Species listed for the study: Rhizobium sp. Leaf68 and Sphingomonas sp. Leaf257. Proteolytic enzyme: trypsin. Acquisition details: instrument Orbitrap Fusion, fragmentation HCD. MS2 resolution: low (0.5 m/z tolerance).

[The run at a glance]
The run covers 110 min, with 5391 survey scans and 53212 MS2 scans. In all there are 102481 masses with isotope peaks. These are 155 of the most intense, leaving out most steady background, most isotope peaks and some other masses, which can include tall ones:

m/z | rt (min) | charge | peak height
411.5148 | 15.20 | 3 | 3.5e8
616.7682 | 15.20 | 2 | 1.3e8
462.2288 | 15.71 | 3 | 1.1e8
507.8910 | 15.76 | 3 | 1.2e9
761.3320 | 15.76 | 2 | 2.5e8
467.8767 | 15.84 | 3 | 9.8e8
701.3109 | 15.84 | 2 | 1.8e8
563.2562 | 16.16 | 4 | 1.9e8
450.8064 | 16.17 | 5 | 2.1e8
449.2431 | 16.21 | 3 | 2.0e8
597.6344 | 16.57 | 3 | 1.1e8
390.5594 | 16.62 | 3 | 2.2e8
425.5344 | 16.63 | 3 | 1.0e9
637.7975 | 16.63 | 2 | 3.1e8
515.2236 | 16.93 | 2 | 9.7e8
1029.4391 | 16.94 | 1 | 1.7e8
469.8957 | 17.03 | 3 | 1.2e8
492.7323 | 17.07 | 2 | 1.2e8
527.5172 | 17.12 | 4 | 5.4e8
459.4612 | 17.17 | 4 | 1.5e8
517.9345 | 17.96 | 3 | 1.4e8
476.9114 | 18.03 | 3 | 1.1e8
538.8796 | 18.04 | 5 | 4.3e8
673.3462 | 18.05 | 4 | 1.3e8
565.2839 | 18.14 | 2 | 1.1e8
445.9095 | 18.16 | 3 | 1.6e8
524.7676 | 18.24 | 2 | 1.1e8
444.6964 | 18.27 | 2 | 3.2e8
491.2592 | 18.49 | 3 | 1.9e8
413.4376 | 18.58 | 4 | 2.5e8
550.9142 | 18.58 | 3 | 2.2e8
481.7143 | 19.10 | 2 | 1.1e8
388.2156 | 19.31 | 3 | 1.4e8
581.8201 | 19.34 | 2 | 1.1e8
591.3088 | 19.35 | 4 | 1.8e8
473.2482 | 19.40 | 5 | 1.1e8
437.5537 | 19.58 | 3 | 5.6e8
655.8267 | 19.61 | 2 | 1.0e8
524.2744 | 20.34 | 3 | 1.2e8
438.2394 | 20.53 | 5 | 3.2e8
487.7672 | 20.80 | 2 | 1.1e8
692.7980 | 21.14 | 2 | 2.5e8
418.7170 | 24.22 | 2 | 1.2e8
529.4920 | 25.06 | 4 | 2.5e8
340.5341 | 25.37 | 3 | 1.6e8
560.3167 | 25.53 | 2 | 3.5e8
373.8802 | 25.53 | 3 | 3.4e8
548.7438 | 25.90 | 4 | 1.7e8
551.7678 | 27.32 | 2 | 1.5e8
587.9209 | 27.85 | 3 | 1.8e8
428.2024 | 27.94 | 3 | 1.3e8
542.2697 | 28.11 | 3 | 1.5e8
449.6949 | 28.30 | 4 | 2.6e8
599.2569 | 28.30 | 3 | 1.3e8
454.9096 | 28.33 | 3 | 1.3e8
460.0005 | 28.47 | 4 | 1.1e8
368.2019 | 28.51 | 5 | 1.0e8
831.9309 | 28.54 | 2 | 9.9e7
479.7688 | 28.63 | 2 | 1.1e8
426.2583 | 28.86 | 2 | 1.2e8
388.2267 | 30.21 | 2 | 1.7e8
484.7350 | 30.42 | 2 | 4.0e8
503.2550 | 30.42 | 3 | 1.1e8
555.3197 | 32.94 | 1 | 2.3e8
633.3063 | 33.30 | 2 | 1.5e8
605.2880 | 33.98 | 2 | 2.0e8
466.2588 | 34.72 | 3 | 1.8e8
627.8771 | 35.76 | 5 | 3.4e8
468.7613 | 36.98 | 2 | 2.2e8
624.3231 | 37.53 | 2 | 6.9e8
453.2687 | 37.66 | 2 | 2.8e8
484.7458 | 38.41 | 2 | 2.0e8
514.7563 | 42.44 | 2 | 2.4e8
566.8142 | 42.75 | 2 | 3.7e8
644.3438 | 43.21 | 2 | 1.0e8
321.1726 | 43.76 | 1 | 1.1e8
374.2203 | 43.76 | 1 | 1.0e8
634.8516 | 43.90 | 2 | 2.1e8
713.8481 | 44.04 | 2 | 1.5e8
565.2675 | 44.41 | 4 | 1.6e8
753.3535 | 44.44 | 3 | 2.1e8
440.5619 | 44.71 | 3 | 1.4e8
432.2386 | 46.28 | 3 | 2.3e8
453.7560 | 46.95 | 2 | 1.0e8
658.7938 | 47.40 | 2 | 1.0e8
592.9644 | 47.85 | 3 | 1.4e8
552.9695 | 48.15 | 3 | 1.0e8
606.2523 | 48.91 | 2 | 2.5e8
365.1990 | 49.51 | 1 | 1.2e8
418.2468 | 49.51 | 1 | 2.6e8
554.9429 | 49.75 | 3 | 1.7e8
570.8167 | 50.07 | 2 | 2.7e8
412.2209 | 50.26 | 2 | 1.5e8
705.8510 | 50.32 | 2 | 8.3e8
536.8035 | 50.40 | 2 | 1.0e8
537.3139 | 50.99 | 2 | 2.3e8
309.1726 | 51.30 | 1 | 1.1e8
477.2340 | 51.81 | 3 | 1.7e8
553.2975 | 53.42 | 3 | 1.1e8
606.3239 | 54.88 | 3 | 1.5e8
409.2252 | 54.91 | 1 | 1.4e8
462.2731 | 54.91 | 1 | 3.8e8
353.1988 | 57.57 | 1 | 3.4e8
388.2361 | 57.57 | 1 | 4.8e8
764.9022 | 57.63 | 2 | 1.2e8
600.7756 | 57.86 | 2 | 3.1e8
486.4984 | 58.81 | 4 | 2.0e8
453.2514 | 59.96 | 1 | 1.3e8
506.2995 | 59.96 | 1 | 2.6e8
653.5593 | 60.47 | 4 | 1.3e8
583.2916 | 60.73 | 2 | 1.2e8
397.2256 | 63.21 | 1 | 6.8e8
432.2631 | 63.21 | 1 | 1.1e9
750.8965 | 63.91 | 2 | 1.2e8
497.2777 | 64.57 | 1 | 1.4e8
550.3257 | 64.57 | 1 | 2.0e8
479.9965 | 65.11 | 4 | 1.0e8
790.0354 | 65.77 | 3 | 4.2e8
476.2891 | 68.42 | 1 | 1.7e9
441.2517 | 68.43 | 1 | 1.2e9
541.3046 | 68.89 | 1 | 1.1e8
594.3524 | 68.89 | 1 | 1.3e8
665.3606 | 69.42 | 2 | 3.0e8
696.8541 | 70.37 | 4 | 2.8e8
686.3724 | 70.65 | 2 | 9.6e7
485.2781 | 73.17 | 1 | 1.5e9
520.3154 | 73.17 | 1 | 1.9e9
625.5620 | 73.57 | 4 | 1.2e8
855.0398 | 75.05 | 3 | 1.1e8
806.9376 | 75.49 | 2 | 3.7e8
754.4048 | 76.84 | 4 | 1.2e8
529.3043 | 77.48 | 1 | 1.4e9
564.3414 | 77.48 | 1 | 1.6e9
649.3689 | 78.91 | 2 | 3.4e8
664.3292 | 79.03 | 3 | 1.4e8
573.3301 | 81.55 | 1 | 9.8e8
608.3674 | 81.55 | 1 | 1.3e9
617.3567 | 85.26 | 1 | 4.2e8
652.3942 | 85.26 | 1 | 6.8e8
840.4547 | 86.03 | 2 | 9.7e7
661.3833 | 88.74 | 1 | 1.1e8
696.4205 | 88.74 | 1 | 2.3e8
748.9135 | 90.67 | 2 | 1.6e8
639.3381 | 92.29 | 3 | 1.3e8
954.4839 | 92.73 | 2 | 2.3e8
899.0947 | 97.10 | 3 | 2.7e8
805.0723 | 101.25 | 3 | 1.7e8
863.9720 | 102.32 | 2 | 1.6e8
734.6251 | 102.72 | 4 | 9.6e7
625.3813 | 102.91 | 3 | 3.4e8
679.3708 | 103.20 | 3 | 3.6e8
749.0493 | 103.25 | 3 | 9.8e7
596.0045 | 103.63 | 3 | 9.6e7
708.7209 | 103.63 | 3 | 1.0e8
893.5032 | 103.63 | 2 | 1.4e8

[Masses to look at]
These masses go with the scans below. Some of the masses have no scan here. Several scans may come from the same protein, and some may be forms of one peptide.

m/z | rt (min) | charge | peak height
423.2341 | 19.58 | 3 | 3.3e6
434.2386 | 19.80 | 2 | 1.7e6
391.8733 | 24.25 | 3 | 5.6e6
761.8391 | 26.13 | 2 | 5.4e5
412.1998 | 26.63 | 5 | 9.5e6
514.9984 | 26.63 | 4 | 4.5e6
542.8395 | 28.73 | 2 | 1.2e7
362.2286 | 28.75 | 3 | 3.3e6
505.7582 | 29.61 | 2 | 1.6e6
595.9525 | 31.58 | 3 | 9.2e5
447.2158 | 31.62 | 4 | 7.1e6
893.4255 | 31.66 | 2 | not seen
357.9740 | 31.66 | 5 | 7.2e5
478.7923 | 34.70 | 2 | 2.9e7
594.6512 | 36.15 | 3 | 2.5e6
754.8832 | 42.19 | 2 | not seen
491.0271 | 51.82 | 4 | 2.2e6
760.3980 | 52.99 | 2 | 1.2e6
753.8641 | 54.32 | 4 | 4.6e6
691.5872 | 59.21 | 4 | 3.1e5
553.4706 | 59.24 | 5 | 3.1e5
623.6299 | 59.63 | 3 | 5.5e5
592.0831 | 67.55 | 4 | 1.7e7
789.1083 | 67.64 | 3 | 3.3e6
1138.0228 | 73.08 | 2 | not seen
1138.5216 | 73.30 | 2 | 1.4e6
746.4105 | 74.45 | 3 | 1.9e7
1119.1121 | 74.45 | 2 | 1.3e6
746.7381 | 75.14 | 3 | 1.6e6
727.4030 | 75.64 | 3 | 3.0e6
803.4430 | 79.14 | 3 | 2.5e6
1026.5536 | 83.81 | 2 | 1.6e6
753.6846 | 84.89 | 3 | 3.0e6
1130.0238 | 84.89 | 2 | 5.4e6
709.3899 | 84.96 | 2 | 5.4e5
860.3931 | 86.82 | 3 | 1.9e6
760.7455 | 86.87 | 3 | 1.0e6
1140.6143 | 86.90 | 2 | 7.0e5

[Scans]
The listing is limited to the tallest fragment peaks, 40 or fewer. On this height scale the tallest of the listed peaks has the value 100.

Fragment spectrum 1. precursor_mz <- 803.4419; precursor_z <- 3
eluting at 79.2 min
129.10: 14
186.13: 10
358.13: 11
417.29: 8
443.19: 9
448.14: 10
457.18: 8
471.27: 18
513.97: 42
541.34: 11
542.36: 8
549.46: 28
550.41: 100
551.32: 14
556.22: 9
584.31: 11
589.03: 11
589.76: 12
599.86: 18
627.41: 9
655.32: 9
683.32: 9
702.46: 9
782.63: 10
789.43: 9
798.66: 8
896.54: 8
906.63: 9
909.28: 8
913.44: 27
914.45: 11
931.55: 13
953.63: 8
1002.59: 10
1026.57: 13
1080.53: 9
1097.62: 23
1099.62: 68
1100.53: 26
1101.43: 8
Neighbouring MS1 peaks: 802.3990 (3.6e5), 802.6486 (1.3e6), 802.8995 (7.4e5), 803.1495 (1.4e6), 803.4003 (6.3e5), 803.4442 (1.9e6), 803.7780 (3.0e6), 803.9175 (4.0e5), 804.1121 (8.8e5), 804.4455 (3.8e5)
Suggested sequence: (carb)-GKEILANSGLAIVPANDLGDAAKK
How sure: medium, 80%
Protein: Succinate--CoA ligase [ADP-forming] subunit beta (sucC, A0A7Y7URV4, Sphingomonas sanguinis), if the peptide is right
Peak identities:
129.10	y1-18
358.13	b3
417.29	y4
457.18	b9^2+
471.27	b4
513.97	b10^2+
549.46	b11^2+
550.41	y11^2+
584.31	b5
599.86	y12^2+
627.41	a6
655.32	b6 or b13^2+
702.46	y7
896.54	b9-17
913.44	b9 or y9-18
931.55	y9
1002.59	y10
1026.57	b10
1080.53	b11-17
1097.62	b11
1099.62	y11
1100.53	y11 isotope

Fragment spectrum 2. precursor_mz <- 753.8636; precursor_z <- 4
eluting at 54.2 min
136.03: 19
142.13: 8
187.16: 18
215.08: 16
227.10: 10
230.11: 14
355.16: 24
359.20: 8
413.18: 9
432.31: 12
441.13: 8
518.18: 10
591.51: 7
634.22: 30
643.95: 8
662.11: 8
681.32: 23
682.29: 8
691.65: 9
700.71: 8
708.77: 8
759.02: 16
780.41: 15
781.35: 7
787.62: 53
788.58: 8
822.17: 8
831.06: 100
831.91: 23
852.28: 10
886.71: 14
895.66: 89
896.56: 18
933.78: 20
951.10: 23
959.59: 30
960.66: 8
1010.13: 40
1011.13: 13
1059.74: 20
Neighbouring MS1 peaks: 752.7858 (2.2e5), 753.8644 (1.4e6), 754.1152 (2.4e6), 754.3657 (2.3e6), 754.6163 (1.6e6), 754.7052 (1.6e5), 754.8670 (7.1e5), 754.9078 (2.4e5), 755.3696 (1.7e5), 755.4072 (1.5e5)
Suggested sequence: LTPEQYYVTQ(deam)QSGTERPGTGEYLHTR
How sure: low, 50%
Could also be: LTPEQYYVTQQ(deam)SGTERPGTGEYLHTR - very low, 35%
Positional isomers that this scan does not fully resolve.
Protein: Peptide methionine sulfoxide reductase MsrB (msrB, A0ABU5LR71, Sphingomonas sanguinis)
Peak identities (first sequence):
136.03	Imm-Y
187.16	a2
215.08	b2
413.18	y3
441.13	b4
643.95	y11^2+
708.77	y12^2+
759.02	y13^2+
787.62	y14^2+
822.17	y15-18^2+
831.06	y15^2+
933.78	y24^3+ or b16-17^2+
959.59	y17^2+
1010.13	y18^2+
1059.74	y19^2+

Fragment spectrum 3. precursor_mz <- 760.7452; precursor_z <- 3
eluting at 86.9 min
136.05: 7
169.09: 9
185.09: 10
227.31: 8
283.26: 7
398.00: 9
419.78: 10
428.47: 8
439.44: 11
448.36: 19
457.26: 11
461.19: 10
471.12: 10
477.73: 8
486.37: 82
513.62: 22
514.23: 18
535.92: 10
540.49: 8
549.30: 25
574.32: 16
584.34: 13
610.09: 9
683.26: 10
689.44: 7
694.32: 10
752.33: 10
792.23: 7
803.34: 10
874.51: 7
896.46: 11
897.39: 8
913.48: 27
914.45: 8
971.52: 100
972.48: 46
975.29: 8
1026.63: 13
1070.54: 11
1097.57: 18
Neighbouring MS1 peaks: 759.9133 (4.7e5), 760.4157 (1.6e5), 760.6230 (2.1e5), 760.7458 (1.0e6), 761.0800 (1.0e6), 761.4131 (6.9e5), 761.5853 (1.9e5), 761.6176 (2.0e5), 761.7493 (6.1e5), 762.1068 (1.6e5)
Suggested sequence: (carb)-GKEILANSGLAIVPANDLGDAAK
How sure: medium, 70%
Protein: Succinate--CoA ligase [ADP-forming] subunit beta (sucC, A0A7Y7URV4, Sphingomonas sanguinis), if the peptide is right
Peak identities:
457.26	b9^2+
461.19	y5
471.12	b4
486.37	y10^2+
535.92	y11^2+
540.49	b11-18^2+
549.30	b11^2+
574.32	y6
584.34	b5
689.44	y7
752.33	b7-17
803.34	y8
874.51	y9
896.46	b9-17 or y19-18^2+
913.48	b9
914.45	b9 isotope
971.52	y10
972.48	y10 isotope
1026.63	b10 or y21^2+
1070.54	y11
1097.57	b11

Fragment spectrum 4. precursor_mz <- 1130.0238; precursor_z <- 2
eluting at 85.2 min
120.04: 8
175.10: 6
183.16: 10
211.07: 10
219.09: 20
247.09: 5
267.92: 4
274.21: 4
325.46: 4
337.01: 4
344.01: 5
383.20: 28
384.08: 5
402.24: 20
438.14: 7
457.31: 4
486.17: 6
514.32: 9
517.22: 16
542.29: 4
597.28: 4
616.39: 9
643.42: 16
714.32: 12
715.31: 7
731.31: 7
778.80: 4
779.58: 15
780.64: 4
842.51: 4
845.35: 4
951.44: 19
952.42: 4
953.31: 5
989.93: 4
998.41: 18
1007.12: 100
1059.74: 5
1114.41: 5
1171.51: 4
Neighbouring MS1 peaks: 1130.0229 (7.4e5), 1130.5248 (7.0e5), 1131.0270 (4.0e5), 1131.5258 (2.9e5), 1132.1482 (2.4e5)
Suggested sequence: FVPLGDMEAQGYGDYVDQVR
How sure: high, 99%
Protein: Peptide methionine sulfoxide reductase MsrB (msrB, A0ABU5LR71, Sphingomonas sanguinis)
Peak identities:
175.10	y1
219.09	a2
247.09	b2
274.21	y2
402.24	y3
457.31	b4
486.17	a5
514.32	b5
517.22	y4
616.39	y5
779.58	y6
780.64	y6 isotope
951.44	y8
952.42	y8 isotope
998.41	y18-18^2+ or y18-17^2+
1007.12	y18^2+
1114.41	y9
1171.51	y10

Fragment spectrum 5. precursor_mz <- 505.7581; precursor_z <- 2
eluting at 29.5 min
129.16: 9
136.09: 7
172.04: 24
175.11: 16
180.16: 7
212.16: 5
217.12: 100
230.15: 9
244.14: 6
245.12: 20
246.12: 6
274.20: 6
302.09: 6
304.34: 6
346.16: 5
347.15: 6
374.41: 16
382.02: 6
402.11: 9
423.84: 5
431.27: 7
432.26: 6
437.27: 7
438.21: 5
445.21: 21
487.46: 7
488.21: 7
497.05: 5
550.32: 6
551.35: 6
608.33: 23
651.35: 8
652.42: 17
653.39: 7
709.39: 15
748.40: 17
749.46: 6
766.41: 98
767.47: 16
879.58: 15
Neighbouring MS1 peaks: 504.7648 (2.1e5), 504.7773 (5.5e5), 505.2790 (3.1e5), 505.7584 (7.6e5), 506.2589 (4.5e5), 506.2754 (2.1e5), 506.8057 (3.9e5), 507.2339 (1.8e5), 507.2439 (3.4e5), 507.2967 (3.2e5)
Suggested sequence: MLGTYAQAR
How sure: high, 99%
Protein: prephenate dehydratase (N4G62_16040, A0ABU5LV01, Sphingomonas sanguinis)
Peak identities:
136.09	Imm-Y
175.11	y1
217.12	a2
245.12	b2
246.12	y2
274.20	a3
302.09	b3
346.16	y6-18^2+
431.27	y8-18^2+
445.21	y4
608.33	y5
709.39	y6
748.40	y7-18 or b7-17
766.41	y7
767.47	y7 isotope
879.58	y8

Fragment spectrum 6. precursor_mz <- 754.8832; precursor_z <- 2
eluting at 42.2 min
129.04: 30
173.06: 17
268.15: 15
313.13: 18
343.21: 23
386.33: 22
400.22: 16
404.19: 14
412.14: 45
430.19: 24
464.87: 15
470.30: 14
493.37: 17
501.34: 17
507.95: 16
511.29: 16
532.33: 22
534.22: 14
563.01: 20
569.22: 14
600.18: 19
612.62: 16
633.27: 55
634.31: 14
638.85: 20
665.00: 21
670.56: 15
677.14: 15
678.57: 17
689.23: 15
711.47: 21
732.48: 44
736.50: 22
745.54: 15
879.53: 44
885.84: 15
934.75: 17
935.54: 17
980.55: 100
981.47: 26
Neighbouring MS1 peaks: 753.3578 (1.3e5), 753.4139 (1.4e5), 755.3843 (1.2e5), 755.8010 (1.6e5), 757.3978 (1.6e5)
Suggested sequence: VDQSVTFVTQQEK
How sure: high, 99%
Protein: DEAD-box ATP-dependent RNA helicase RhpA (NS258_05940, A0A147JAB9, Sphingomonas sanguinis)
Peak identities:
129.04	y1-18
343.21	b3
386.33	y3-18
404.19	y3
412.14	b4-18
430.19	b4
501.34	a5
511.29	b5-18
532.33	y4
633.27	y5
634.31	y5 isotope
732.48	y6
879.53	y7
980.55	y8
981.47	y8 isotope

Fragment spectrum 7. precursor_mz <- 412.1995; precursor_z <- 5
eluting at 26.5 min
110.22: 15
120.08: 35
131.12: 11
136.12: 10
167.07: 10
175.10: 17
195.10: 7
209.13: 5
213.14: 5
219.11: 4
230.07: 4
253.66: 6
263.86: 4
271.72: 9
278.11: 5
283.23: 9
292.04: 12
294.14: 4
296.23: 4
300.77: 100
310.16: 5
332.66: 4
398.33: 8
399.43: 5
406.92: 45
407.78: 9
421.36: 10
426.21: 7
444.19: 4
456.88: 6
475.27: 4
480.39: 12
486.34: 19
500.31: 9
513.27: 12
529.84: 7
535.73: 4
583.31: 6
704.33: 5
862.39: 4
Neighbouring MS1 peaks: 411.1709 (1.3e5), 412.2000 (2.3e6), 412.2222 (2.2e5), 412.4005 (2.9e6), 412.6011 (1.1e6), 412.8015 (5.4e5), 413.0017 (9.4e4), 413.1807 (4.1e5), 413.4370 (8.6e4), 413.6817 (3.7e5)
Suggested sequence: SAHGDSHLGHVFPDGPRDR
How sure: high, 99%
Protein: Peptide methionine sulfoxide reductase MsrB (msrB, A0ABU5LR71, Sphingomonas sanguinis)
Peak identities:
110.22	Imm-H
120.08	Imm-F
131.12	a2
175.10	y1
296.23	b3
300.77	y5^2+
406.92	y7^2+
480.39	y8^2+
500.31	b10^2+
529.84	y9^2+
583.31	y5-17
862.39	b9

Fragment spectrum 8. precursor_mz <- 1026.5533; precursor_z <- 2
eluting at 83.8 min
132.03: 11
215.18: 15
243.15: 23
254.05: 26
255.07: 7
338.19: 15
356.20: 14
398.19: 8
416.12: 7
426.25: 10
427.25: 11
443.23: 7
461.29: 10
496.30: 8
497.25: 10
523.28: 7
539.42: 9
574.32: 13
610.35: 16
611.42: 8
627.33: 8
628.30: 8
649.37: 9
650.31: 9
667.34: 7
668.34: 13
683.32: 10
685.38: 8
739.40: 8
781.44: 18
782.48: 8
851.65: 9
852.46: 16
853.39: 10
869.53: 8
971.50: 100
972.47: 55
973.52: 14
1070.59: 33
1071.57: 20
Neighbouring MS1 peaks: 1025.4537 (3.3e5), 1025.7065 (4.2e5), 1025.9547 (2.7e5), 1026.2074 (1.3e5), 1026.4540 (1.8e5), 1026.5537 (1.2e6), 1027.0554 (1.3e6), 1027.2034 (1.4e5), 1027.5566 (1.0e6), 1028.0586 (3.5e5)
Suggested sequence: EILANSGLAIVPANDLGDAAK
How sure: high, 99%
Protein: Succinate--CoA ligase [ADP-forming] subunit beta (sucC, A0A7Y7URV4, Sphingomonas sanguinis)
Peak identities:
215.18	a2
243.15	b2
338.19	b3-18
356.20	b3
427.25	b4
443.23	y5-18
461.29	y5
523.28	b5-18
574.32	y6
610.35	b6-18
611.42	b6-18 isotope
628.30	b6
667.34	b7-18
668.34	b7-17
685.38	b7
781.44	b8-17
782.48	b8-17 isotope
852.46	b9-17
853.39	b9-17 isotope
869.53	b9
971.50	y10
972.47	y10 isotope
1070.59	y11
1071.57	y11 isotope

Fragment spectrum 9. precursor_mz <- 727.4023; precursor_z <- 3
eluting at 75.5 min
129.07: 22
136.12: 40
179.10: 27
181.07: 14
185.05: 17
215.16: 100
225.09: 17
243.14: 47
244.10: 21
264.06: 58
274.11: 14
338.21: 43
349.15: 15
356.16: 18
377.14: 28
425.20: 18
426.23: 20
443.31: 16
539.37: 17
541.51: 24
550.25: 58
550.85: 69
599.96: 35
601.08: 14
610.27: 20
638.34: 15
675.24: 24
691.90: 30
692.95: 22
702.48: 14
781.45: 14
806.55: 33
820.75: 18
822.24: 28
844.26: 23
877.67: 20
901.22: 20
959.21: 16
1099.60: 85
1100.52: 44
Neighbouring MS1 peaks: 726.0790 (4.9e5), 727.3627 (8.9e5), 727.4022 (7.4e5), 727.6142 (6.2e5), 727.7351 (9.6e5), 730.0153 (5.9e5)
Against scan 8, the neutral mass is about 128.09 Da heavier. Recurring here: scan 8's b2 and b3. Moved by the same mass: scan 8's y6 to 702.48 (y7 here), y10 to 1099.60 (y11 here).
Suggested sequence: EILANSGLAIVPANDLGDAAKK
How sure: fairly high, 90%
Protein: Succinate--CoA ligase [ADP-forming] subunit beta (sucC, A0A7Y7URV4, Sphingomonas sanguinis)
Peak identities:
129.07	y1-18
215.16	a2
225.09	b2-18
243.14	b2
338.21	b3-18
356.16	b3
550.25	y11^2+
599.96	y12^2+
610.27	b6-18
691.90	y14^2+
702.48	y7
781.45	b8-17
820.75	y17^2+
877.67	y18^2+
1099.60	y11
1100.52	y11 isotope

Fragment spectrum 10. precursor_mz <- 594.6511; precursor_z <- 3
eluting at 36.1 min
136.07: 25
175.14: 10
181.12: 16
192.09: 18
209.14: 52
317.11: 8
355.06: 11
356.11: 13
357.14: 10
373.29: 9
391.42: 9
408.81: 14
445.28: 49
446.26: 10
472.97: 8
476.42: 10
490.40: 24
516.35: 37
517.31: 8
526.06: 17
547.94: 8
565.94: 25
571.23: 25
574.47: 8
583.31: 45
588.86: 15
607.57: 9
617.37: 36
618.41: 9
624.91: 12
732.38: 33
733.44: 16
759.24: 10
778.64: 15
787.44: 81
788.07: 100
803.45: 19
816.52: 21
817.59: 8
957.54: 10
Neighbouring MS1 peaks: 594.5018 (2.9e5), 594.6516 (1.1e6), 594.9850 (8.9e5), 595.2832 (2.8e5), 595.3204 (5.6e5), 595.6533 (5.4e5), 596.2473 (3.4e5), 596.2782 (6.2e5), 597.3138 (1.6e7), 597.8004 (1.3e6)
Suggested sequence: AHGIRPIAYADTAGAAAR
How sure: high, 99%
Protein: prephenate dehydratase (N4G62_16040, A0ABU5LV01, Sphingomonas sanguinis)
Peak identities:
136.07	Imm-Y
175.14	y1
181.12	a2
209.14	b2
317.11	y3
373.29	b7^2+
408.81	b8^2+
445.28	y5
446.26	y5 isotope
490.40	b9^2+
516.35	y6
526.06	b10^2+
571.23	y17^3+
574.47	b11-18^2+
583.31	b11^2+
588.86	p-18^3+
617.37	y7
618.41	y7 isotope
732.38	y8
759.24	y15^2+
778.64	y16-18^2+
787.44	y16^2+
803.45	y9
816.52	b8
817.59	b8 isotope

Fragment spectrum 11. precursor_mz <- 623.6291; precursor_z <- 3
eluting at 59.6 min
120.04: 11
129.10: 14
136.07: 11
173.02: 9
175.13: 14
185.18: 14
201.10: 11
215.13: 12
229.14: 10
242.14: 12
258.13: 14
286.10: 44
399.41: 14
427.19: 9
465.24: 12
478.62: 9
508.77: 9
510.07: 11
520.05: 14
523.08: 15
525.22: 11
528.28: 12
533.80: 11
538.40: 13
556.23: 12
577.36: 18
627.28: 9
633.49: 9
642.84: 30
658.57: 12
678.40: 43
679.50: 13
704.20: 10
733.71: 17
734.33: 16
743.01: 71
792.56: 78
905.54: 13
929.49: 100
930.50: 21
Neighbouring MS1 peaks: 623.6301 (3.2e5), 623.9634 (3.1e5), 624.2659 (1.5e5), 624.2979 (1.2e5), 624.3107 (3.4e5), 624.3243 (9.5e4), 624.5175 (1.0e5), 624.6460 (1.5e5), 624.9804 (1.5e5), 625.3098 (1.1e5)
Suggested sequence: DGLVEAMSHPQALGQC(cam)R
How sure: high, 99%
Protein: prephenate dehydratase (N4G62_16040, A0ABU5LV01, Sphingomonas sanguinis)
Peak identities:
173.02	b2
175.13	y1
258.13	a3
286.10	b3
465.24	y8^2+
520.05	y4
533.80	y9^2+
577.36	y10^2+
633.49	y5
642.84	y11^2+
678.40	y12^2+
704.20	y6 or b14^2+
743.01	y13^2+
792.56	y14^2+
929.49	y8
930.50	y8 isotope

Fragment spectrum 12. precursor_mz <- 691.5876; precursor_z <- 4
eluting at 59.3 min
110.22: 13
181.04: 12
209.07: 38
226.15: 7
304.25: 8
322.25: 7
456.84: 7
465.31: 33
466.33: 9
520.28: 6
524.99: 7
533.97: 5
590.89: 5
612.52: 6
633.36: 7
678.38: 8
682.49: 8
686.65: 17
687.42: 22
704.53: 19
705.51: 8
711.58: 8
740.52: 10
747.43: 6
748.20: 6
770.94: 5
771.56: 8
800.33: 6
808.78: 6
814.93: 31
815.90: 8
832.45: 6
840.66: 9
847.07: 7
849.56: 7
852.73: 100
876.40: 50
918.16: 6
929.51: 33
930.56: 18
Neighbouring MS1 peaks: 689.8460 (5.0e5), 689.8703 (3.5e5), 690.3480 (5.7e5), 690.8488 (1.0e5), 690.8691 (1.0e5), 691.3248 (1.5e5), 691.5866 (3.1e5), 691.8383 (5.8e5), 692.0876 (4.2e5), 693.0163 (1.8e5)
Compared with scan 11, the neutral mass is about 894.46 Da heavier. The peaks in common include scan 11's y4, y5, y8, y8^2+, y9^2+ and y12^2+.
Suggested sequence: HALMATGGRDGLVEAMSHPQALGQC(cam)R
How sure: high, 99%
Protein: prephenate dehydratase (N4G62_16040, A0ABU5LV01, Sphingomonas sanguinis)
Peak identities:
110.22	Imm-H
181.04	a2
209.07	b2
304.25	b3-18
322.25	b3
465.31	y8^2+
520.28	y4
533.97	y9^2+
590.89	b12^2+
612.52	b18^3+
633.36	y5
678.38	y12^2+
682.49	b7
704.53	y6
705.51	y6 isotope
740.52	b15^2+
814.93	y23^3+
832.45	y7
840.66	b17-18^2+ or y15-17^2+
852.73	y24^3+
876.40	y25^3+
918.16	b18^2+
929.51	y8
930.56	y8 isotope

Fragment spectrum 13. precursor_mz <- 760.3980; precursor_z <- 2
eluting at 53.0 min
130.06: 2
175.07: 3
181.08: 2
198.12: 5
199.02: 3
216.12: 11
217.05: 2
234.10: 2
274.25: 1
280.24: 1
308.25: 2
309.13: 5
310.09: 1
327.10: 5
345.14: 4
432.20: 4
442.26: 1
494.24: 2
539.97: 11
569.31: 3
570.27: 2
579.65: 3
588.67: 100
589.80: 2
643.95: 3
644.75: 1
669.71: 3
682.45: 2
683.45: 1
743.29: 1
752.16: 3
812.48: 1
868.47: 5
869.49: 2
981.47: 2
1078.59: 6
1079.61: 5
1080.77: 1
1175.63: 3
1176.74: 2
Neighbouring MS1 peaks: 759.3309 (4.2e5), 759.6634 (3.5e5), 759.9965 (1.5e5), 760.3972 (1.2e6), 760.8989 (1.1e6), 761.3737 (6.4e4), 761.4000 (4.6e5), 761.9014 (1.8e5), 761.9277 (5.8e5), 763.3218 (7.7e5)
Suggested sequence: (ac)-SSQPPLGEIHSAVR
How sure: high, 99%
Protein: Transport permease protein (HKX05_04660, A0A147J8C1, Sphingomonas sanguinis)
Peak identities:
130.06	b1
175.07	y1
274.25	y2
327.10	b3-18
432.20	y4
539.97	y10^2+
569.31	y5
588.67	y11^2+ or b11^2+
682.45	y6
868.47	y8
869.49	y8 isotope
1078.59	y10
1079.61	y10 isotope

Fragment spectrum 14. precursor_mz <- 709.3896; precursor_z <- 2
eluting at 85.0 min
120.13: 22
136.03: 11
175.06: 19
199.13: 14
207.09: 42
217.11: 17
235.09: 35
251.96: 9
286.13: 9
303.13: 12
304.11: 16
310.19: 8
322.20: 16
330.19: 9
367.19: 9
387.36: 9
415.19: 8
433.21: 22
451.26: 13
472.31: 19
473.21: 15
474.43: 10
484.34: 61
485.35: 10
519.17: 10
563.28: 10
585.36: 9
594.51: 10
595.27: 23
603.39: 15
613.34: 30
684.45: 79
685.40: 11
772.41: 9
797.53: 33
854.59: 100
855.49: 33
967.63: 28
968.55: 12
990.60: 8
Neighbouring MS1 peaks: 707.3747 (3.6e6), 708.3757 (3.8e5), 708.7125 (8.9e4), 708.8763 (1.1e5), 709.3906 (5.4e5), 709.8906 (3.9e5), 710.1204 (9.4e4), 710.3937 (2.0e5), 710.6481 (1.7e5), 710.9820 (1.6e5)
Suggested sequence: SFSELGLAEPLVR
How sure: high, 99%
Protein: DEAD-box ATP-dependent RNA helicase RhpA (NS258_05940, A0A147JAB9, Sphingomonas sanguinis)
Peak identities:
120.13	Imm-F
175.06	y1
207.09	a2
217.11	b2-18
235.09	b2
304.11	b3-18
322.20	b3
387.36	y3
433.21	b4-18
451.26	b4
484.34	y4
485.35	y4 isotope
603.39	b6-18
613.34	y5
684.45	y6
685.40	y6 isotope
797.53	y7
854.59	y8
855.49	y8 isotope
967.63	y9
968.55	y9 isotope

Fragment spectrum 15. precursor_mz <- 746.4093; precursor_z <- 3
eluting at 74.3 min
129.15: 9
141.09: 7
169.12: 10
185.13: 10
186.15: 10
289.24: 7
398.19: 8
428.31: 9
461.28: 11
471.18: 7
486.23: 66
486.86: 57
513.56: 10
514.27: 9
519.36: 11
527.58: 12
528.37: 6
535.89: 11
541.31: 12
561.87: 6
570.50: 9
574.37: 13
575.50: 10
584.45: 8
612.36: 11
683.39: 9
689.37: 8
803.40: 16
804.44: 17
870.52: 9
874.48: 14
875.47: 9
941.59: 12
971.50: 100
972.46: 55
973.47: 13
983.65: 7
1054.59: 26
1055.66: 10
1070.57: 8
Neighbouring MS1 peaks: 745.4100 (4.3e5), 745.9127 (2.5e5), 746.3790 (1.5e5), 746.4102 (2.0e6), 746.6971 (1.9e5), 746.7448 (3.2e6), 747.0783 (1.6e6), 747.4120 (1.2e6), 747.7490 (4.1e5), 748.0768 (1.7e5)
Compared with scan 8, this peptide measures about 185.11 Da heavier. Recurring here: scan 8's y5, y6, y10 and y11. Shifted by that mass: that scan's b2 to 428.31 (b4 here), b3 to 541.31 (b5 here), b4 to 612.36 (b6 here), b7 to 870.52 (b9 here), b9 to 1054.59 (b11 here).
Suggested sequence: GKEILANSGLAIVPANDLGDAAK
How sure: high, 99%
Protein: Succinate--CoA ligase [ADP-forming] subunit beta (sucC, A0A7Y7URV4, Sphingomonas sanguinis)
Peak identities:
129.15	y1-18
169.12	b2-17
186.15	b2
289.24	y3
428.31	b4
461.28	y5
486.23	y10^2+
535.89	y11^2+
541.31	b5
574.37	y6
584.45	b12^2+ or a6
612.36	b6
689.37	y7
803.40	y8
804.44	y17-18^2+
870.52	b9
874.48	y9
875.47	y9 isotope
971.50	y10
972.46	y10 isotope
983.65	b10
1054.59	b11
1055.66	b11 isotope
1070.57	y11

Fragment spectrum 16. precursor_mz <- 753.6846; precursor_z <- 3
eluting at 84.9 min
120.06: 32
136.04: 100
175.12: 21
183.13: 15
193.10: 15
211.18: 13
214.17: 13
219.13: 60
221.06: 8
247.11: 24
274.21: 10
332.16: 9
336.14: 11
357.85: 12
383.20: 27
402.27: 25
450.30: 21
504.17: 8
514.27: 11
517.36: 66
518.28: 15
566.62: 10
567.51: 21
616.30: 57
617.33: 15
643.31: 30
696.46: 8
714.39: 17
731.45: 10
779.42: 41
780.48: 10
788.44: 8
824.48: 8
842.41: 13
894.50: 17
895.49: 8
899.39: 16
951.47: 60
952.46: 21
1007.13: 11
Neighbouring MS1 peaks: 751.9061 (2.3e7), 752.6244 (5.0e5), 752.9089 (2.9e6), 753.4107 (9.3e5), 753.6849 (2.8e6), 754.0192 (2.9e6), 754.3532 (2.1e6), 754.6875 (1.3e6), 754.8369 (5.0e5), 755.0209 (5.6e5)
The same neutral mass as scan 4, in a different charge state and at about the same time. Shared peaks include scan 4's y1, y2, y3, y4, y5, y6, y8 and y18^2+.
Suggested sequence: FVPLGDMEAQGYGDYVDQVR
How sure: high, 99%
Protein: Peptide methionine sulfoxide reductase MsrB (msrB, A0ABU5LR71, Sphingomonas sanguinis)
Peak identities:
120.06	Imm-F
136.04	Imm-Y
175.12	y1
219.13	a2
247.11	b2
274.21	y2
402.27	y3
514.27	b5
517.36	y4
518.28	y4 isotope
616.30	y5
617.33	y5 isotope
779.42	y6
780.48	y6 isotope
894.50	y7
895.49	y7 isotope
951.47	y8
952.46	y8 isotope
1007.13	y18^2+

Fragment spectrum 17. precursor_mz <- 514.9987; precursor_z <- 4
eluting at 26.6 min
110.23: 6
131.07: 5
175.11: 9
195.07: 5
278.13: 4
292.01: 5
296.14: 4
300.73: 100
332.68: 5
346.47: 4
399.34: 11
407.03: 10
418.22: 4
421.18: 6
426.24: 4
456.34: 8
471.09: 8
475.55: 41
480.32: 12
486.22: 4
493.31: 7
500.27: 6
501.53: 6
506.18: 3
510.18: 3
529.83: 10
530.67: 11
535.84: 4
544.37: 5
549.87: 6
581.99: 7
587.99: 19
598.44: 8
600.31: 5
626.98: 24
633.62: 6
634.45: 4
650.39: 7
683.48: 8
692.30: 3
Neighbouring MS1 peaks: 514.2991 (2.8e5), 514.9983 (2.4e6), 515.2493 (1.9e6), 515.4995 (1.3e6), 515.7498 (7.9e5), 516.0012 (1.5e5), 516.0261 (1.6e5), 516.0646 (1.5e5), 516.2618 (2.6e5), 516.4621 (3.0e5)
The same neutral mass as scan 7, in a different charge state and at about the same time. The peaks in common include that scan's b3, b10^2+, y1, y5^2+, y7^2+, y8^2+ and y9^2+.
Suggested sequence: SAHGDSHLGHVFPDGPRDR
How sure: high, 99%
Protein: Peptide methionine sulfoxide reductase MsrB (msrB, A0ABU5LR71, Sphingomonas sanguinis)
Peak identities:
110.23	Imm-H
131.07	a2
175.11	y1
296.14	b3
300.73	y5^2+
399.34	y10^3+
407.03	y7^2+
456.34	y12^3+
480.32	y8^2+
500.27	b10^2+
529.83	y9^2+
530.67	y14^3+
549.87	b11^2+
587.99	y16^3+
598.44	y10^2+
600.31	y5
626.98	y11^2+
683.48	y12^2+
692.30	b7

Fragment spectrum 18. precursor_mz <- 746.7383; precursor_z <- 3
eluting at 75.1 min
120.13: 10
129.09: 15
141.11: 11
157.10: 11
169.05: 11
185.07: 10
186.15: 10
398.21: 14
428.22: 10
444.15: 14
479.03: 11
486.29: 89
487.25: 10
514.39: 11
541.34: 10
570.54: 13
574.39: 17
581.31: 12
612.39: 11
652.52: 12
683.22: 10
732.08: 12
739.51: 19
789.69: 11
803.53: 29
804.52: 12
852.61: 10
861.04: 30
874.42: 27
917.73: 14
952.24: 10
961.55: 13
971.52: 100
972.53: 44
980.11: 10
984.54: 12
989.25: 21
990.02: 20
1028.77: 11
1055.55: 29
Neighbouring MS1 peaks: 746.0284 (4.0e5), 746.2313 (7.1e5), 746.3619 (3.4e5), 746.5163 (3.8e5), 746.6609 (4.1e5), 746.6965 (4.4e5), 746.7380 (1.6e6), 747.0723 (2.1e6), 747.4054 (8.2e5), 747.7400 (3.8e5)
Against scan 15, this peptide measures about 0.99 Da heavier. The peaks in common include scan 15's b4, b5, b6, y6, y8, y9, y10 and y10^2+.
Suggested sequence: GKEILAN(deam)SGLAIVPANDLGDAAK
How sure: fairly high, 90%
Protein: Succinate--CoA ligase [ADP-forming] subunit beta (sucC, A0A7Y7URV4, Sphingomonas sanguinis)
Peak identities:
129.09	y1-18
169.05	b2-17
428.22	b4
486.29	y10^2+
541.34	b5
574.39	y6
612.39	b6
683.22	b14^2+
803.53	y8
804.52	y8 isotope
874.42	y9
971.52	y10
972.53	y10 isotope
984.54	b10
1055.55	b11

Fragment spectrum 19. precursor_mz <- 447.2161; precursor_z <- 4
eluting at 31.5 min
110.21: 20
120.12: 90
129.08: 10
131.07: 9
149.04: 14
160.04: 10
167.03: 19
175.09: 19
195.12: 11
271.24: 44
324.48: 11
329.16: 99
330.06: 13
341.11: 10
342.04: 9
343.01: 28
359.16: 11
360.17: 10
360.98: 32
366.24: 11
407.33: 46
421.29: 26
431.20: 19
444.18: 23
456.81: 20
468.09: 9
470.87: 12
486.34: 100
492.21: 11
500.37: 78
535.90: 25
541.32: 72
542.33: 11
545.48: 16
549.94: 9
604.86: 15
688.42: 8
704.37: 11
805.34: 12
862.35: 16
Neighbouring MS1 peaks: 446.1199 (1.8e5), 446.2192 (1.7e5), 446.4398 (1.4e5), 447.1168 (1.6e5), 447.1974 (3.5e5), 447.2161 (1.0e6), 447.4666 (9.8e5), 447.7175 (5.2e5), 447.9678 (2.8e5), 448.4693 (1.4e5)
Against scan 7, the neutral mass is about 271.13 Da lighter. The peaks in common include that scan's b9, b10^2+ and y1. Moved by the same mass, divided by the ion's charge: that scan's y7^2+ to 271.24 (y5^2+ here).
Suggested sequence: SAHGDSHLGHVFPDGPR
How sure: high, 99%
Protein: Peptide methionine sulfoxide reductase MsrB (msrB, A0ABU5LR71, Sphingomonas sanguinis)
Peak identities:
120.12	Imm-F
131.07	a2
175.09	y1
271.24	y5^2+
329.16	y3
444.18	y4
468.09	b5
500.37	b10^2+
541.32	y5
542.33	y5 isotope
549.94	b11^2+
688.42	y6
805.34	b8
862.35	b9

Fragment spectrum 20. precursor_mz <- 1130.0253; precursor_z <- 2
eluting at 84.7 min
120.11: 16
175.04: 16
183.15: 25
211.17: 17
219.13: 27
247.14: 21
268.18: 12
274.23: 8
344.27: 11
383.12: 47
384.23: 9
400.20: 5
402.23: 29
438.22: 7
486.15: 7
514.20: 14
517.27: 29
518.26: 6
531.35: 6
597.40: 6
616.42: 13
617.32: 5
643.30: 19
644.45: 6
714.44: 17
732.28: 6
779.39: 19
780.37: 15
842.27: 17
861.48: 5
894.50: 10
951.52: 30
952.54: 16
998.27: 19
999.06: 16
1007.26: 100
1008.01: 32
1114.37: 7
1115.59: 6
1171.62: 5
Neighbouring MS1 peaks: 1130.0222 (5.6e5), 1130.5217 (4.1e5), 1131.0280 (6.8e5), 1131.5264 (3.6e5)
The same precursor as scan 4 and at about the same time. Shared peaks include that scan's y3, y4, y5, y6, y8, y9, y10 and y18^2+.
Suggested sequence: FVPLGDMEAQGYGDYVDQVR
How sure: high, 99%
Protein: Peptide methionine sulfoxide reductase MsrB (msrB, A0ABU5LR71, Sphingomonas sanguinis)
Peak identities:
175.04	y1
219.13	a2
247.14	b2
274.23	y2
344.27	b3
402.23	y3
486.15	a5
514.20	b5
517.27	y4
518.26	y4 isotope
616.42	y5
617.32	y5 isotope
732.28	a7
779.39	y6
861.48	a8
894.50	y7
951.52	y8
952.54	y8 isotope
1007.26	y18^2+
1114.37	y9
1171.62	y10

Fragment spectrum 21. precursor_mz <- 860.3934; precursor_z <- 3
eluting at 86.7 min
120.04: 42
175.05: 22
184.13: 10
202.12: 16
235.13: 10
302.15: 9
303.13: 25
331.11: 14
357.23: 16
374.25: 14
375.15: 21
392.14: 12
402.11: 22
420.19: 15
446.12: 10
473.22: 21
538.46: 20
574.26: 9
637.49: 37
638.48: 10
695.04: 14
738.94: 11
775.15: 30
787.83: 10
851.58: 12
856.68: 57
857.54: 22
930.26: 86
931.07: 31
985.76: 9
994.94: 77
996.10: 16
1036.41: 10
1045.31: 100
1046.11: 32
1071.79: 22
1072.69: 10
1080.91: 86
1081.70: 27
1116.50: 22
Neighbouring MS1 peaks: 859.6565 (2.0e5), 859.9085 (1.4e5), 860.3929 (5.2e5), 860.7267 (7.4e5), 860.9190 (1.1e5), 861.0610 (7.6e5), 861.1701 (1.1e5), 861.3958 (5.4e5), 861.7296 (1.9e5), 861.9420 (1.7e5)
Suggested sequence: GGSFAATEFYC(cam)DVVGRPGEAAFDR
How sure: high, 99%
Protein: prephenate dehydratase (N4G62_16040, A0ABU5LV01, Sphingomonas sanguinis)
Peak identities:
120.04	Imm-F
175.05	y1
184.13	b3-18
202.12	b3
331.11	b4-18
402.11	b5-18
420.19	b5
473.22	b6-18
538.46	y10^2+
574.26	b7-18
637.49	y12^2+
695.04	y13^2+
775.15	y14^2+
856.68	y15^2+
930.26	y16^2+
994.94	y17^2+
1045.31	y18^2+
1080.91	y19^2+
1116.50	y20^2+

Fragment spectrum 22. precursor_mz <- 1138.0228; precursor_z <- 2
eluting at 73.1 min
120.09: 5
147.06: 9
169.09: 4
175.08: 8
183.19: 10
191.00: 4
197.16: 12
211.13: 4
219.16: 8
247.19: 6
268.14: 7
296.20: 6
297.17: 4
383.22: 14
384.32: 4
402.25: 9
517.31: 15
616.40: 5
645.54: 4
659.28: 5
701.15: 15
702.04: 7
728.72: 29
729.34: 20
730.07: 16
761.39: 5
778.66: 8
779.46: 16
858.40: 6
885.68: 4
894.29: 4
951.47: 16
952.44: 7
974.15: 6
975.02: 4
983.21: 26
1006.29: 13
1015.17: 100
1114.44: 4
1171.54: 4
Against scan 20, the neutral mass is about 15.99 Da heavier. Recurring here: that scan's y1, y3, y4, y5, y6, y8, y9 and y10. Moved by the same mass, divided by the ion's charge: that scan's y18^2+ to 1015.17.
Suggested sequence: FVPLGDM(ox)EAQGYGDYVDQVR
How sure: high, 99%
Protein: Peptide methionine sulfoxide reductase MsrB (msrB, A0ABU5LR71, Sphingomonas sanguinis)
Peak identities:
175.08	y1
219.16	a2
247.19	b2
402.25	y3
517.31	y4
616.40	y5
761.39	y6-18
779.46	y6
951.47	y8
952.44	y8 isotope
1015.17	y18^2+
1114.44	y9
1171.54	y10

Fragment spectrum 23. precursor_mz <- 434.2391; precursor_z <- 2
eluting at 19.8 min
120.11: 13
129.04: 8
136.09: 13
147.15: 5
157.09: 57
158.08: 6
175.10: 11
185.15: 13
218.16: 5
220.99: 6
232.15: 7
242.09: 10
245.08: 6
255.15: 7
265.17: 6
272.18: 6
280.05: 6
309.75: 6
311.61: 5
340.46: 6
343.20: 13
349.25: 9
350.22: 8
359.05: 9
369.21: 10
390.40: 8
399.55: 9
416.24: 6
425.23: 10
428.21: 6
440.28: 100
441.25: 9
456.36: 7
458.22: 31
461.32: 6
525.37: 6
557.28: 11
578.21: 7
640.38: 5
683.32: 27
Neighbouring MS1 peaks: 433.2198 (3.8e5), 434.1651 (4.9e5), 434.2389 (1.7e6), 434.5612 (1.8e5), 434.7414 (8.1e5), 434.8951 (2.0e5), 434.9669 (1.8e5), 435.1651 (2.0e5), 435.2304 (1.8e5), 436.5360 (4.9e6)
Suggested sequence: AIGADPAPR
How sure: high, 99%
Protein: DEAD-box ATP-dependent RNA helicase RhpA (NS258_05940, A0A147JAB9, Sphingomonas sanguinis)
Peak identities:
157.09	a2
175.10	y1
185.15	b2
242.09	b3
255.15	y2-17
272.18	y2
343.20	y3
425.23	p-18^2+
428.21	b5
440.28	y4
441.25	y4 isotope
525.37	b6
578.21	b7-18
683.32	y7

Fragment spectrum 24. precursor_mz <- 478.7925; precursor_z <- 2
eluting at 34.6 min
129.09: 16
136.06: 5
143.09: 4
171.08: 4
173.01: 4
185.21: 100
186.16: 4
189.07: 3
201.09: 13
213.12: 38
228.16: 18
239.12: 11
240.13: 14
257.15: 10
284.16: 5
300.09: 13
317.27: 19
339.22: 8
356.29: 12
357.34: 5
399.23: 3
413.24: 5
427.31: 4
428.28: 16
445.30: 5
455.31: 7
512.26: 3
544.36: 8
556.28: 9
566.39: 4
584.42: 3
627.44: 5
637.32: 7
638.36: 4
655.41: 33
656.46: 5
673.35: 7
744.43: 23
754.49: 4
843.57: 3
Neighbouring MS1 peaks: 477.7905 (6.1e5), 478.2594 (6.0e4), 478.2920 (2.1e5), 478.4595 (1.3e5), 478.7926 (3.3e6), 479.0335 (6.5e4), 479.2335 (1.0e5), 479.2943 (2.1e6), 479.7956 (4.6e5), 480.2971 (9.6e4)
Suggested sequence: IVAEVQKVA
How sure: high, 99%
Protein: Succinate--CoA ligase [ADP-forming] subunit beta (sucC, A0A7Y7URV4, Sphingomonas sanguinis)
Peak identities:
171.08	y2-18
185.21	a2
189.07	y2
213.12	b2
284.16	b3
317.27	y3
413.24	b4
427.31	y4-18
428.28	y4-17
445.30	y4
512.26	b5
544.36	y5
655.41	y6-18
673.35	y6
744.43	y7
843.57	y8

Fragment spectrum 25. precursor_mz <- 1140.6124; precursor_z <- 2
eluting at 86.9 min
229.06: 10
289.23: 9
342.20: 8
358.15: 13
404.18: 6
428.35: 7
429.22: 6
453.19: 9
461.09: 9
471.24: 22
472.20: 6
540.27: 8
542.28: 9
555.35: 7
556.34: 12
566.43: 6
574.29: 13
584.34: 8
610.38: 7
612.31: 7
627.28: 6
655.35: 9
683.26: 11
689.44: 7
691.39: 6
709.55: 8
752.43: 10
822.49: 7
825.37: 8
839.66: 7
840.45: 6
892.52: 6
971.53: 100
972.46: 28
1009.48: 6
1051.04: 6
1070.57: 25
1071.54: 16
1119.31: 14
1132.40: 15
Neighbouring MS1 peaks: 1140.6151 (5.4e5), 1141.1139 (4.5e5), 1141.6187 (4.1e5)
Relative to scan 15, this peptide measures about 43.00 Da heavier. The peaks in common include scan 15's y3, y5, y6, y7, y10 and y11. Moved by the same mass: that scan's b2 to 229.06, b4 to 471.24, b5 to 584.34, b6 to 655.35.
Suggested sequence: (carb)-GKEILANSGLAIVPANDLGDAAK
How sure: fairly high, 90%
Protein: Succinate--CoA ligase [ADP-forming] subunit beta (sucC, A0A7Y7URV4, Sphingomonas sanguinis)
Peak identities:
229.06	b2
289.23	y3
358.15	b3
404.18	y4
453.19	b4-18
461.09	y5
471.24	b4
472.20	b4 isotope
556.34	a5 or y6-18
566.43	b5-18
574.29	y6
584.34	b5
627.28	a6
655.35	b6
689.44	y7
752.43	b7-17
971.53	y10
972.46	y10 isotope
1009.48	b10-17
1070.57	y11
1071.54	y11 isotope
1132.40	p-17^2+

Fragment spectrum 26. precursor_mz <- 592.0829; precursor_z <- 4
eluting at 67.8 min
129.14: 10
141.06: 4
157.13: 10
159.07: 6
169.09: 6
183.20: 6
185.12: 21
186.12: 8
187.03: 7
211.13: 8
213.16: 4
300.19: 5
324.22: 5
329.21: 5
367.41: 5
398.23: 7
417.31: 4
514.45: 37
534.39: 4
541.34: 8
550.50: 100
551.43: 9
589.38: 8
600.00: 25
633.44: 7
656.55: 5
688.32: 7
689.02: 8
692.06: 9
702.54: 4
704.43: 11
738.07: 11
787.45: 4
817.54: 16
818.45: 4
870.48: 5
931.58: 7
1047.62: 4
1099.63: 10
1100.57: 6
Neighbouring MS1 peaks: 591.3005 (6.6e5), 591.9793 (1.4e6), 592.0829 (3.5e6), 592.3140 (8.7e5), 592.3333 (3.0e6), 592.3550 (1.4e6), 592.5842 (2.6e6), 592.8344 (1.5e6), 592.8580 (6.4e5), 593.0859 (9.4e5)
Relative to scan 15, this peptide measures about 128.10 Da heavier. Recurring here: that scan's b5 and b9. Shifted by that mass: scan 15's y3 to 417.31 (y4 here), y5 to 589.38 (y6 here), y6 to 702.54 (y7 here), y7 to 817.54 (y8 here), y8 to 931.58 (y9 here).
Suggested sequence: GKEILANSGLAIVPANDLGDAAKK
How sure: high, 99%
Protein: Succinate--CoA ligase [ADP-forming] subunit beta (sucC, A0A7Y7URV4, Sphingomonas sanguinis)
Peak identities:
129.14	y1-18
169.09	b2-17
329.21	y3-17
417.31	y4
541.34	b5
550.50	y11^2+
589.38	y6
600.00	y12^2+
656.55	y13^2+
692.06	y14^2+
702.54	y7
817.54	y8
818.45	y8 isotope
870.48	b9
931.58	y9
1099.63	y11
1100.57	y11 isotope

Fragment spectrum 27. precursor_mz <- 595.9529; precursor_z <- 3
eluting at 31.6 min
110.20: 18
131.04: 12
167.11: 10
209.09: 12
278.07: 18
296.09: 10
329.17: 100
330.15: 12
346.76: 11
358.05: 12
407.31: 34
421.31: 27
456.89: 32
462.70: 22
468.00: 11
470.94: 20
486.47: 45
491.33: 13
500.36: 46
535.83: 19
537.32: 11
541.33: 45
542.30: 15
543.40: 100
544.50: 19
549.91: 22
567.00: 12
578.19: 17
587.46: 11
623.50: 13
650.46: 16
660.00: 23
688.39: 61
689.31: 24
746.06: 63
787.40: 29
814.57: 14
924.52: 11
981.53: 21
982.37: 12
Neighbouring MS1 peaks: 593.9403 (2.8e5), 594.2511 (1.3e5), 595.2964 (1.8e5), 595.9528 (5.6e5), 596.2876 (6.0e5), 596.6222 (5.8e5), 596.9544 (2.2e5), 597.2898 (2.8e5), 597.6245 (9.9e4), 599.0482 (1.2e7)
The same neutral mass as scan 19, at another charge and at about the same time. Shared peaks include scan 19's b10^2+, b11^2+, y3, y5 and y6.
Suggested sequence: SAHGDSHLGHVFPDGPR
How sure: high, 99%
Protein: Peptide methionine sulfoxide reductase MsrB (msrB, A0ABU5LR71, Sphingomonas sanguinis)
Peak identities:
110.20	Imm-H
131.04	a2
278.07	b6^2+ or b3-18
296.09	b3
329.17	y3
346.76	b7^2+
462.70	y8^2+
491.33	y9^2+ or b10-18^2+
500.36	b10^2+
541.33	y5
542.30	y5 isotope
543.40	y15^3+
549.91	b11^2+
567.00	y16^3+
623.50	b12^2+
660.00	y12^2+
688.39	y6
689.31	y6 isotope
746.06	y14^2+
787.40	y7
814.57	y15^2+
924.52	y8
981.53	y9
982.37	y9 isotope

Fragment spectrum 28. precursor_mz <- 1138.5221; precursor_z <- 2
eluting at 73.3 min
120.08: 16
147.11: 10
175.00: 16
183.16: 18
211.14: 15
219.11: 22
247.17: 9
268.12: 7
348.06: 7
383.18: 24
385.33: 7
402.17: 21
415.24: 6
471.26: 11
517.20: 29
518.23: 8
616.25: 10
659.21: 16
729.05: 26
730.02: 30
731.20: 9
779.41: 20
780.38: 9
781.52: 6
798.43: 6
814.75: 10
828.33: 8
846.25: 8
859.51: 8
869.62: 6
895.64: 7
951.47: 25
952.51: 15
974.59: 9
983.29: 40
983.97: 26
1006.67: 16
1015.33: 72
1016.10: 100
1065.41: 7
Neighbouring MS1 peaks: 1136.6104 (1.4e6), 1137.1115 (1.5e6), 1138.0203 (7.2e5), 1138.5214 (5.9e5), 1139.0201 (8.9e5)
Suggested sequence: FVPLGDM(ox)EAQGYGDYVDQVR with an M+1 precursor
How sure: fairly high, 90%
Protein: Peptide methionine sulfoxide reductase MsrB (msrB, A0ABU5LR71, Sphingomonas sanguinis)
Peak identities:
175.00	y1
219.11	a2
247.17	b2
402.17	y3
517.20	y4
518.23	y4 isotope
616.25	y5
779.41	y6
780.38	y6 isotope
814.75	y14-18^2+
951.47	y8
952.51	y8 isotope
1015.33	y18^2+

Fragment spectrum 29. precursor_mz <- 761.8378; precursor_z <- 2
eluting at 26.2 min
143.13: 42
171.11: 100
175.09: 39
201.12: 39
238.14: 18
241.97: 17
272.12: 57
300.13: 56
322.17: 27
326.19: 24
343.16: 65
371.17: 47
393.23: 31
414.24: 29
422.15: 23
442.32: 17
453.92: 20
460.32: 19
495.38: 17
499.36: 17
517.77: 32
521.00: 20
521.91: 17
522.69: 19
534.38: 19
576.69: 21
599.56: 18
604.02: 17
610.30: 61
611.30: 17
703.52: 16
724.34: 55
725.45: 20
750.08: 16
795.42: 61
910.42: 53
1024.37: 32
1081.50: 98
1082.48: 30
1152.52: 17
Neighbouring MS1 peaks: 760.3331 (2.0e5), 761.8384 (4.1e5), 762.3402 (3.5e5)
Suggested sequence: VAEAAGNDANGC(cam)AFR
How sure: high, 99%
Protein: Lipoprotein (N4G62_15515, A0ABU5LU47, Sphingomonas sanguinis)
Peak identities:
143.13	a2
171.11	b2
175.09	y1
272.12	a3
300.13	b3
322.17	y2
343.16	a4
371.17	b4
393.23	y3
414.24	a5
442.32	b5
499.36	b6
576.69	y11^2+
610.30	y5
611.30	y5 isotope
703.52	y14-18^2+
724.34	y6
725.45	y6 isotope
795.42	y7
910.42	y8
1024.37	y9
1081.50	y10
1082.48	y10 isotope
1152.52	y11

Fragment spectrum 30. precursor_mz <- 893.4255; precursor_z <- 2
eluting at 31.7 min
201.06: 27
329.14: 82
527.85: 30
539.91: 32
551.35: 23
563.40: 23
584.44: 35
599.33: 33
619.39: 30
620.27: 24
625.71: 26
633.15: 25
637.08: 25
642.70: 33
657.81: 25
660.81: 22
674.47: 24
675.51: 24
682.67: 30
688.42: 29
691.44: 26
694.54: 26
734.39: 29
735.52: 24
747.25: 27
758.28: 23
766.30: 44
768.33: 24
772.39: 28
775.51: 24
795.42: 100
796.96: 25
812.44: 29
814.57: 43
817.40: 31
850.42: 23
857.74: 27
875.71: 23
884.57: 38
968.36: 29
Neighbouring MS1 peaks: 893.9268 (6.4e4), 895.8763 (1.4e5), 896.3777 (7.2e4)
The same neutral mass as scan 27, in a different charge state and at about the same time. The peaks in common include scan 27's y3, y6 and y15^2+.
Suggested sequence: SAHGDSHLGHVFPDGPR
How sure: fairly high, 90%
Protein: Peptide methionine sulfoxide reductase MsrB (msrB, A0ABU5LR71, Sphingomonas sanguinis)
Peak identities:
329.14	y3
688.42	y6
814.57	y15^2+
884.57	p-18^2+

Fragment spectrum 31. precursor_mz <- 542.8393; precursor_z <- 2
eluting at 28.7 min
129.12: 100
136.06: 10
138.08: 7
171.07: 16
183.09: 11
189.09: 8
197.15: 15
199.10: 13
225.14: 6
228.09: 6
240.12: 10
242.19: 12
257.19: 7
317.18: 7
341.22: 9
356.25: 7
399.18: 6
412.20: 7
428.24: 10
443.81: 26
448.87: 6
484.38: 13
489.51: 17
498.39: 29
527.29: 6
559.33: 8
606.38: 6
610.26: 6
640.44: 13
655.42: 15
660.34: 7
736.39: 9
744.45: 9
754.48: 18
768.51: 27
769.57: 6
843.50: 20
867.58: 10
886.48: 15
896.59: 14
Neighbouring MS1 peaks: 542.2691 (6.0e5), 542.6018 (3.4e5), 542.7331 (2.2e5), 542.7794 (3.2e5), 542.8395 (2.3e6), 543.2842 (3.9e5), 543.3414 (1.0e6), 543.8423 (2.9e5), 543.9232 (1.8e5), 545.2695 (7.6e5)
Relative to scan 24, this peptide measures about 128.09 Da heavier. Shared peaks include scan 24's y2, y3, y7 and y8. Moved by the same mass: that scan's b2 to 341.22 (b3 here), b3 to 412.20 (b4 here), b5 to 640.44 (b6 here).
Suggested sequence: KIVAEVQKVA
How sure: high, 99%
Protein: Succinate--CoA ligase [ADP-forming] subunit beta (sucC, A0A7Y7URV4, Sphingomonas sanguinis)
Peak identities:
171.07	y2-18
189.09	y2
225.14	b2-17
242.19	b2
317.18	y3
341.22	b3
412.20	b4
428.24	y4-17
448.87	b8^2+
498.39	b9^2+
527.29	y5-17
640.44	b6
655.42	y6-18
744.45	y7
768.51	b7
769.57	b7 isotope
843.50	y8
896.59	b8

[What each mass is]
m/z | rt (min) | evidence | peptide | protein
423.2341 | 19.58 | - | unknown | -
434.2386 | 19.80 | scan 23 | AIGADPAPR | DEAD-box ATP-dependent RNA helicase RhpA (A0A147JAB9)
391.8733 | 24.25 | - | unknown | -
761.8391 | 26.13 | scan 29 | VAEAAGNDANGC(cam)AFR | Lipoprotein (A0ABU5LU47)
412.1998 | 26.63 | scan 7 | SAHGDSHLGHVFPDGPRDR | msrB
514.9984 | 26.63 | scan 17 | SAHGDSHLGHVFPDGPRDR | msrB
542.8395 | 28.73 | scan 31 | KIVAEVQKVA | sucC
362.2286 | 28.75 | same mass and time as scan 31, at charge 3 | KIVAEVQKVA | sucC
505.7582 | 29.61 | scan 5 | MLGTYAQAR | prephenate dehydratase (A0ABU5LV01)
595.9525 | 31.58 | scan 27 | SAHGDSHLGHVFPDGPR | msrB
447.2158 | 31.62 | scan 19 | SAHGDSHLGHVFPDGPR | msrB
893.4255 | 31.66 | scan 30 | SAHGDSHLGHVFPDGPR | msrB
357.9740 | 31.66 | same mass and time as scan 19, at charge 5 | SAHGDSHLGHVFPDGPR | msrB
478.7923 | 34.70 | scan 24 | IVAEVQKVA | sucC
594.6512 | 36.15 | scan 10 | AHGIRPIAYADTAGAAAR | prephenate dehydratase (A0ABU5LV01)
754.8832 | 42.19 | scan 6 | VDQSVTFVTQQEK | DEAD-box ATP-dependent RNA helicase RhpA (A0A147JAB9)
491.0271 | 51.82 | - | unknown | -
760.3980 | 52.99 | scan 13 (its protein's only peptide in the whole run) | (ac)-SSQPPLGEIHSAVR | Transport permease protein (A0A147J8C1) (rests on one peptide)
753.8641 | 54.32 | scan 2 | LTPEQYYVTQ(deam)QSGTERPGTGEYLHTR (site uncertain) | msrB
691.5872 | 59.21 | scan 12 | HALMATGGRDGLVEAMSHPQALGQC(cam)R | prephenate dehydratase (A0ABU5LV01)
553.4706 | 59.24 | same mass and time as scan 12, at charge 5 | HALMATGGRDGLVEAMSHPQALGQC(cam)R | prephenate dehydratase (A0ABU5LV01)
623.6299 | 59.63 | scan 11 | DGLVEAMSHPQALGQC(cam)R | prephenate dehydratase (A0ABU5LV01)
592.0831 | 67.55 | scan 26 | GKEILANSGLAIVPANDLGDAAKK | sucC
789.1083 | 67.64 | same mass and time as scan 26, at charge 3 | GKEILANSGLAIVPANDLGDAAKK | sucC
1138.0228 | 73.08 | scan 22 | FVPLGDM(ox)EAQGYGDYVDQVR | msrB
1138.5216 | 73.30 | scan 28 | FVPLGDM(ox)EAQGYGDYVDQVR with an M+1 precursor | msrB
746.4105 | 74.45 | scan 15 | GKEILANSGLAIVPANDLGDAAK | sucC
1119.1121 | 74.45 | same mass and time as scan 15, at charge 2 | GKEILANSGLAIVPANDLGDAAK | sucC
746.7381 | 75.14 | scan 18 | GKEILAN(deam)SGLAIVPANDLGDAAK | sucC
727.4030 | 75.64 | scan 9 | EILANSGLAIVPANDLGDAAKK | sucC
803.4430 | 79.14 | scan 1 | (carb)-GKEILANSGLAIVPANDLGDAAKK (uncertain) | sucC, if the peptide is right
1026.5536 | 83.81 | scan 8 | EILANSGLAIVPANDLGDAAK | sucC
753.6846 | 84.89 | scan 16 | FVPLGDMEAQGYGDYVDQVR | msrB
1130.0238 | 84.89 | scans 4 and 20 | FVPLGDMEAQGYGDYVDQVR | msrB
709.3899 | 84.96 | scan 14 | SFSELGLAEPLVR | DEAD-box ATP-dependent RNA helicase RhpA (A0A147JAB9)
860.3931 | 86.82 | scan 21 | GGSFAATEFYC(cam)DVVGRPGEAAFDR | prephenate dehydratase (A0ABU5LV01)
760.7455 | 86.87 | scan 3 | (carb)-GKEILANSGLAIVPANDLGDAAK (uncertain) | sucC, if the peptide is right
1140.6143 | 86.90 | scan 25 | (carb)-GKEILANSGLAIVPANDLGDAAK | sucC

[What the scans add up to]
- Scans 2, 4, 7, 16, 17, 19, 20, 22, 27, 28 and 30: 4 peptides of Peptide methionine sulfoxide reductase MsrB (msrB, A0ABU5LR71, Sphingomonas sanguinis). These scans cover residues 20-45, 101-119 and 133-152 of its 157 residues.
- Scans 5, 10, 11, 12 and 21: 5 peptides of prephenate dehydratase (N4G62_16040, A0ABU5LV01, Sphingomonas sanguinis). These scans cover residues 107-132, 137-154, 248-271 and 285-293 of its 296 residues.
- Scans 6, 14 and 23: 3 peptides of DEAD-box ATP-dependent RNA helicase RhpA (NS258_05940, A0A147JAB9, Sphingomonas sanguinis). These scans cover residues 2-14, 219-231 and 390-398 of its 463 residues.
- Scans 8, 9, 15, 18, 24, 25, 26 and 31: 6 peptides of Succinate--CoA ligase [ADP-forming] subunit beta (sucC, A0A7Y7URV4, Sphingomonas sanguinis). These scans cover residues 367-399 of its 399 residues. Scans 1 and 3 may belong here too.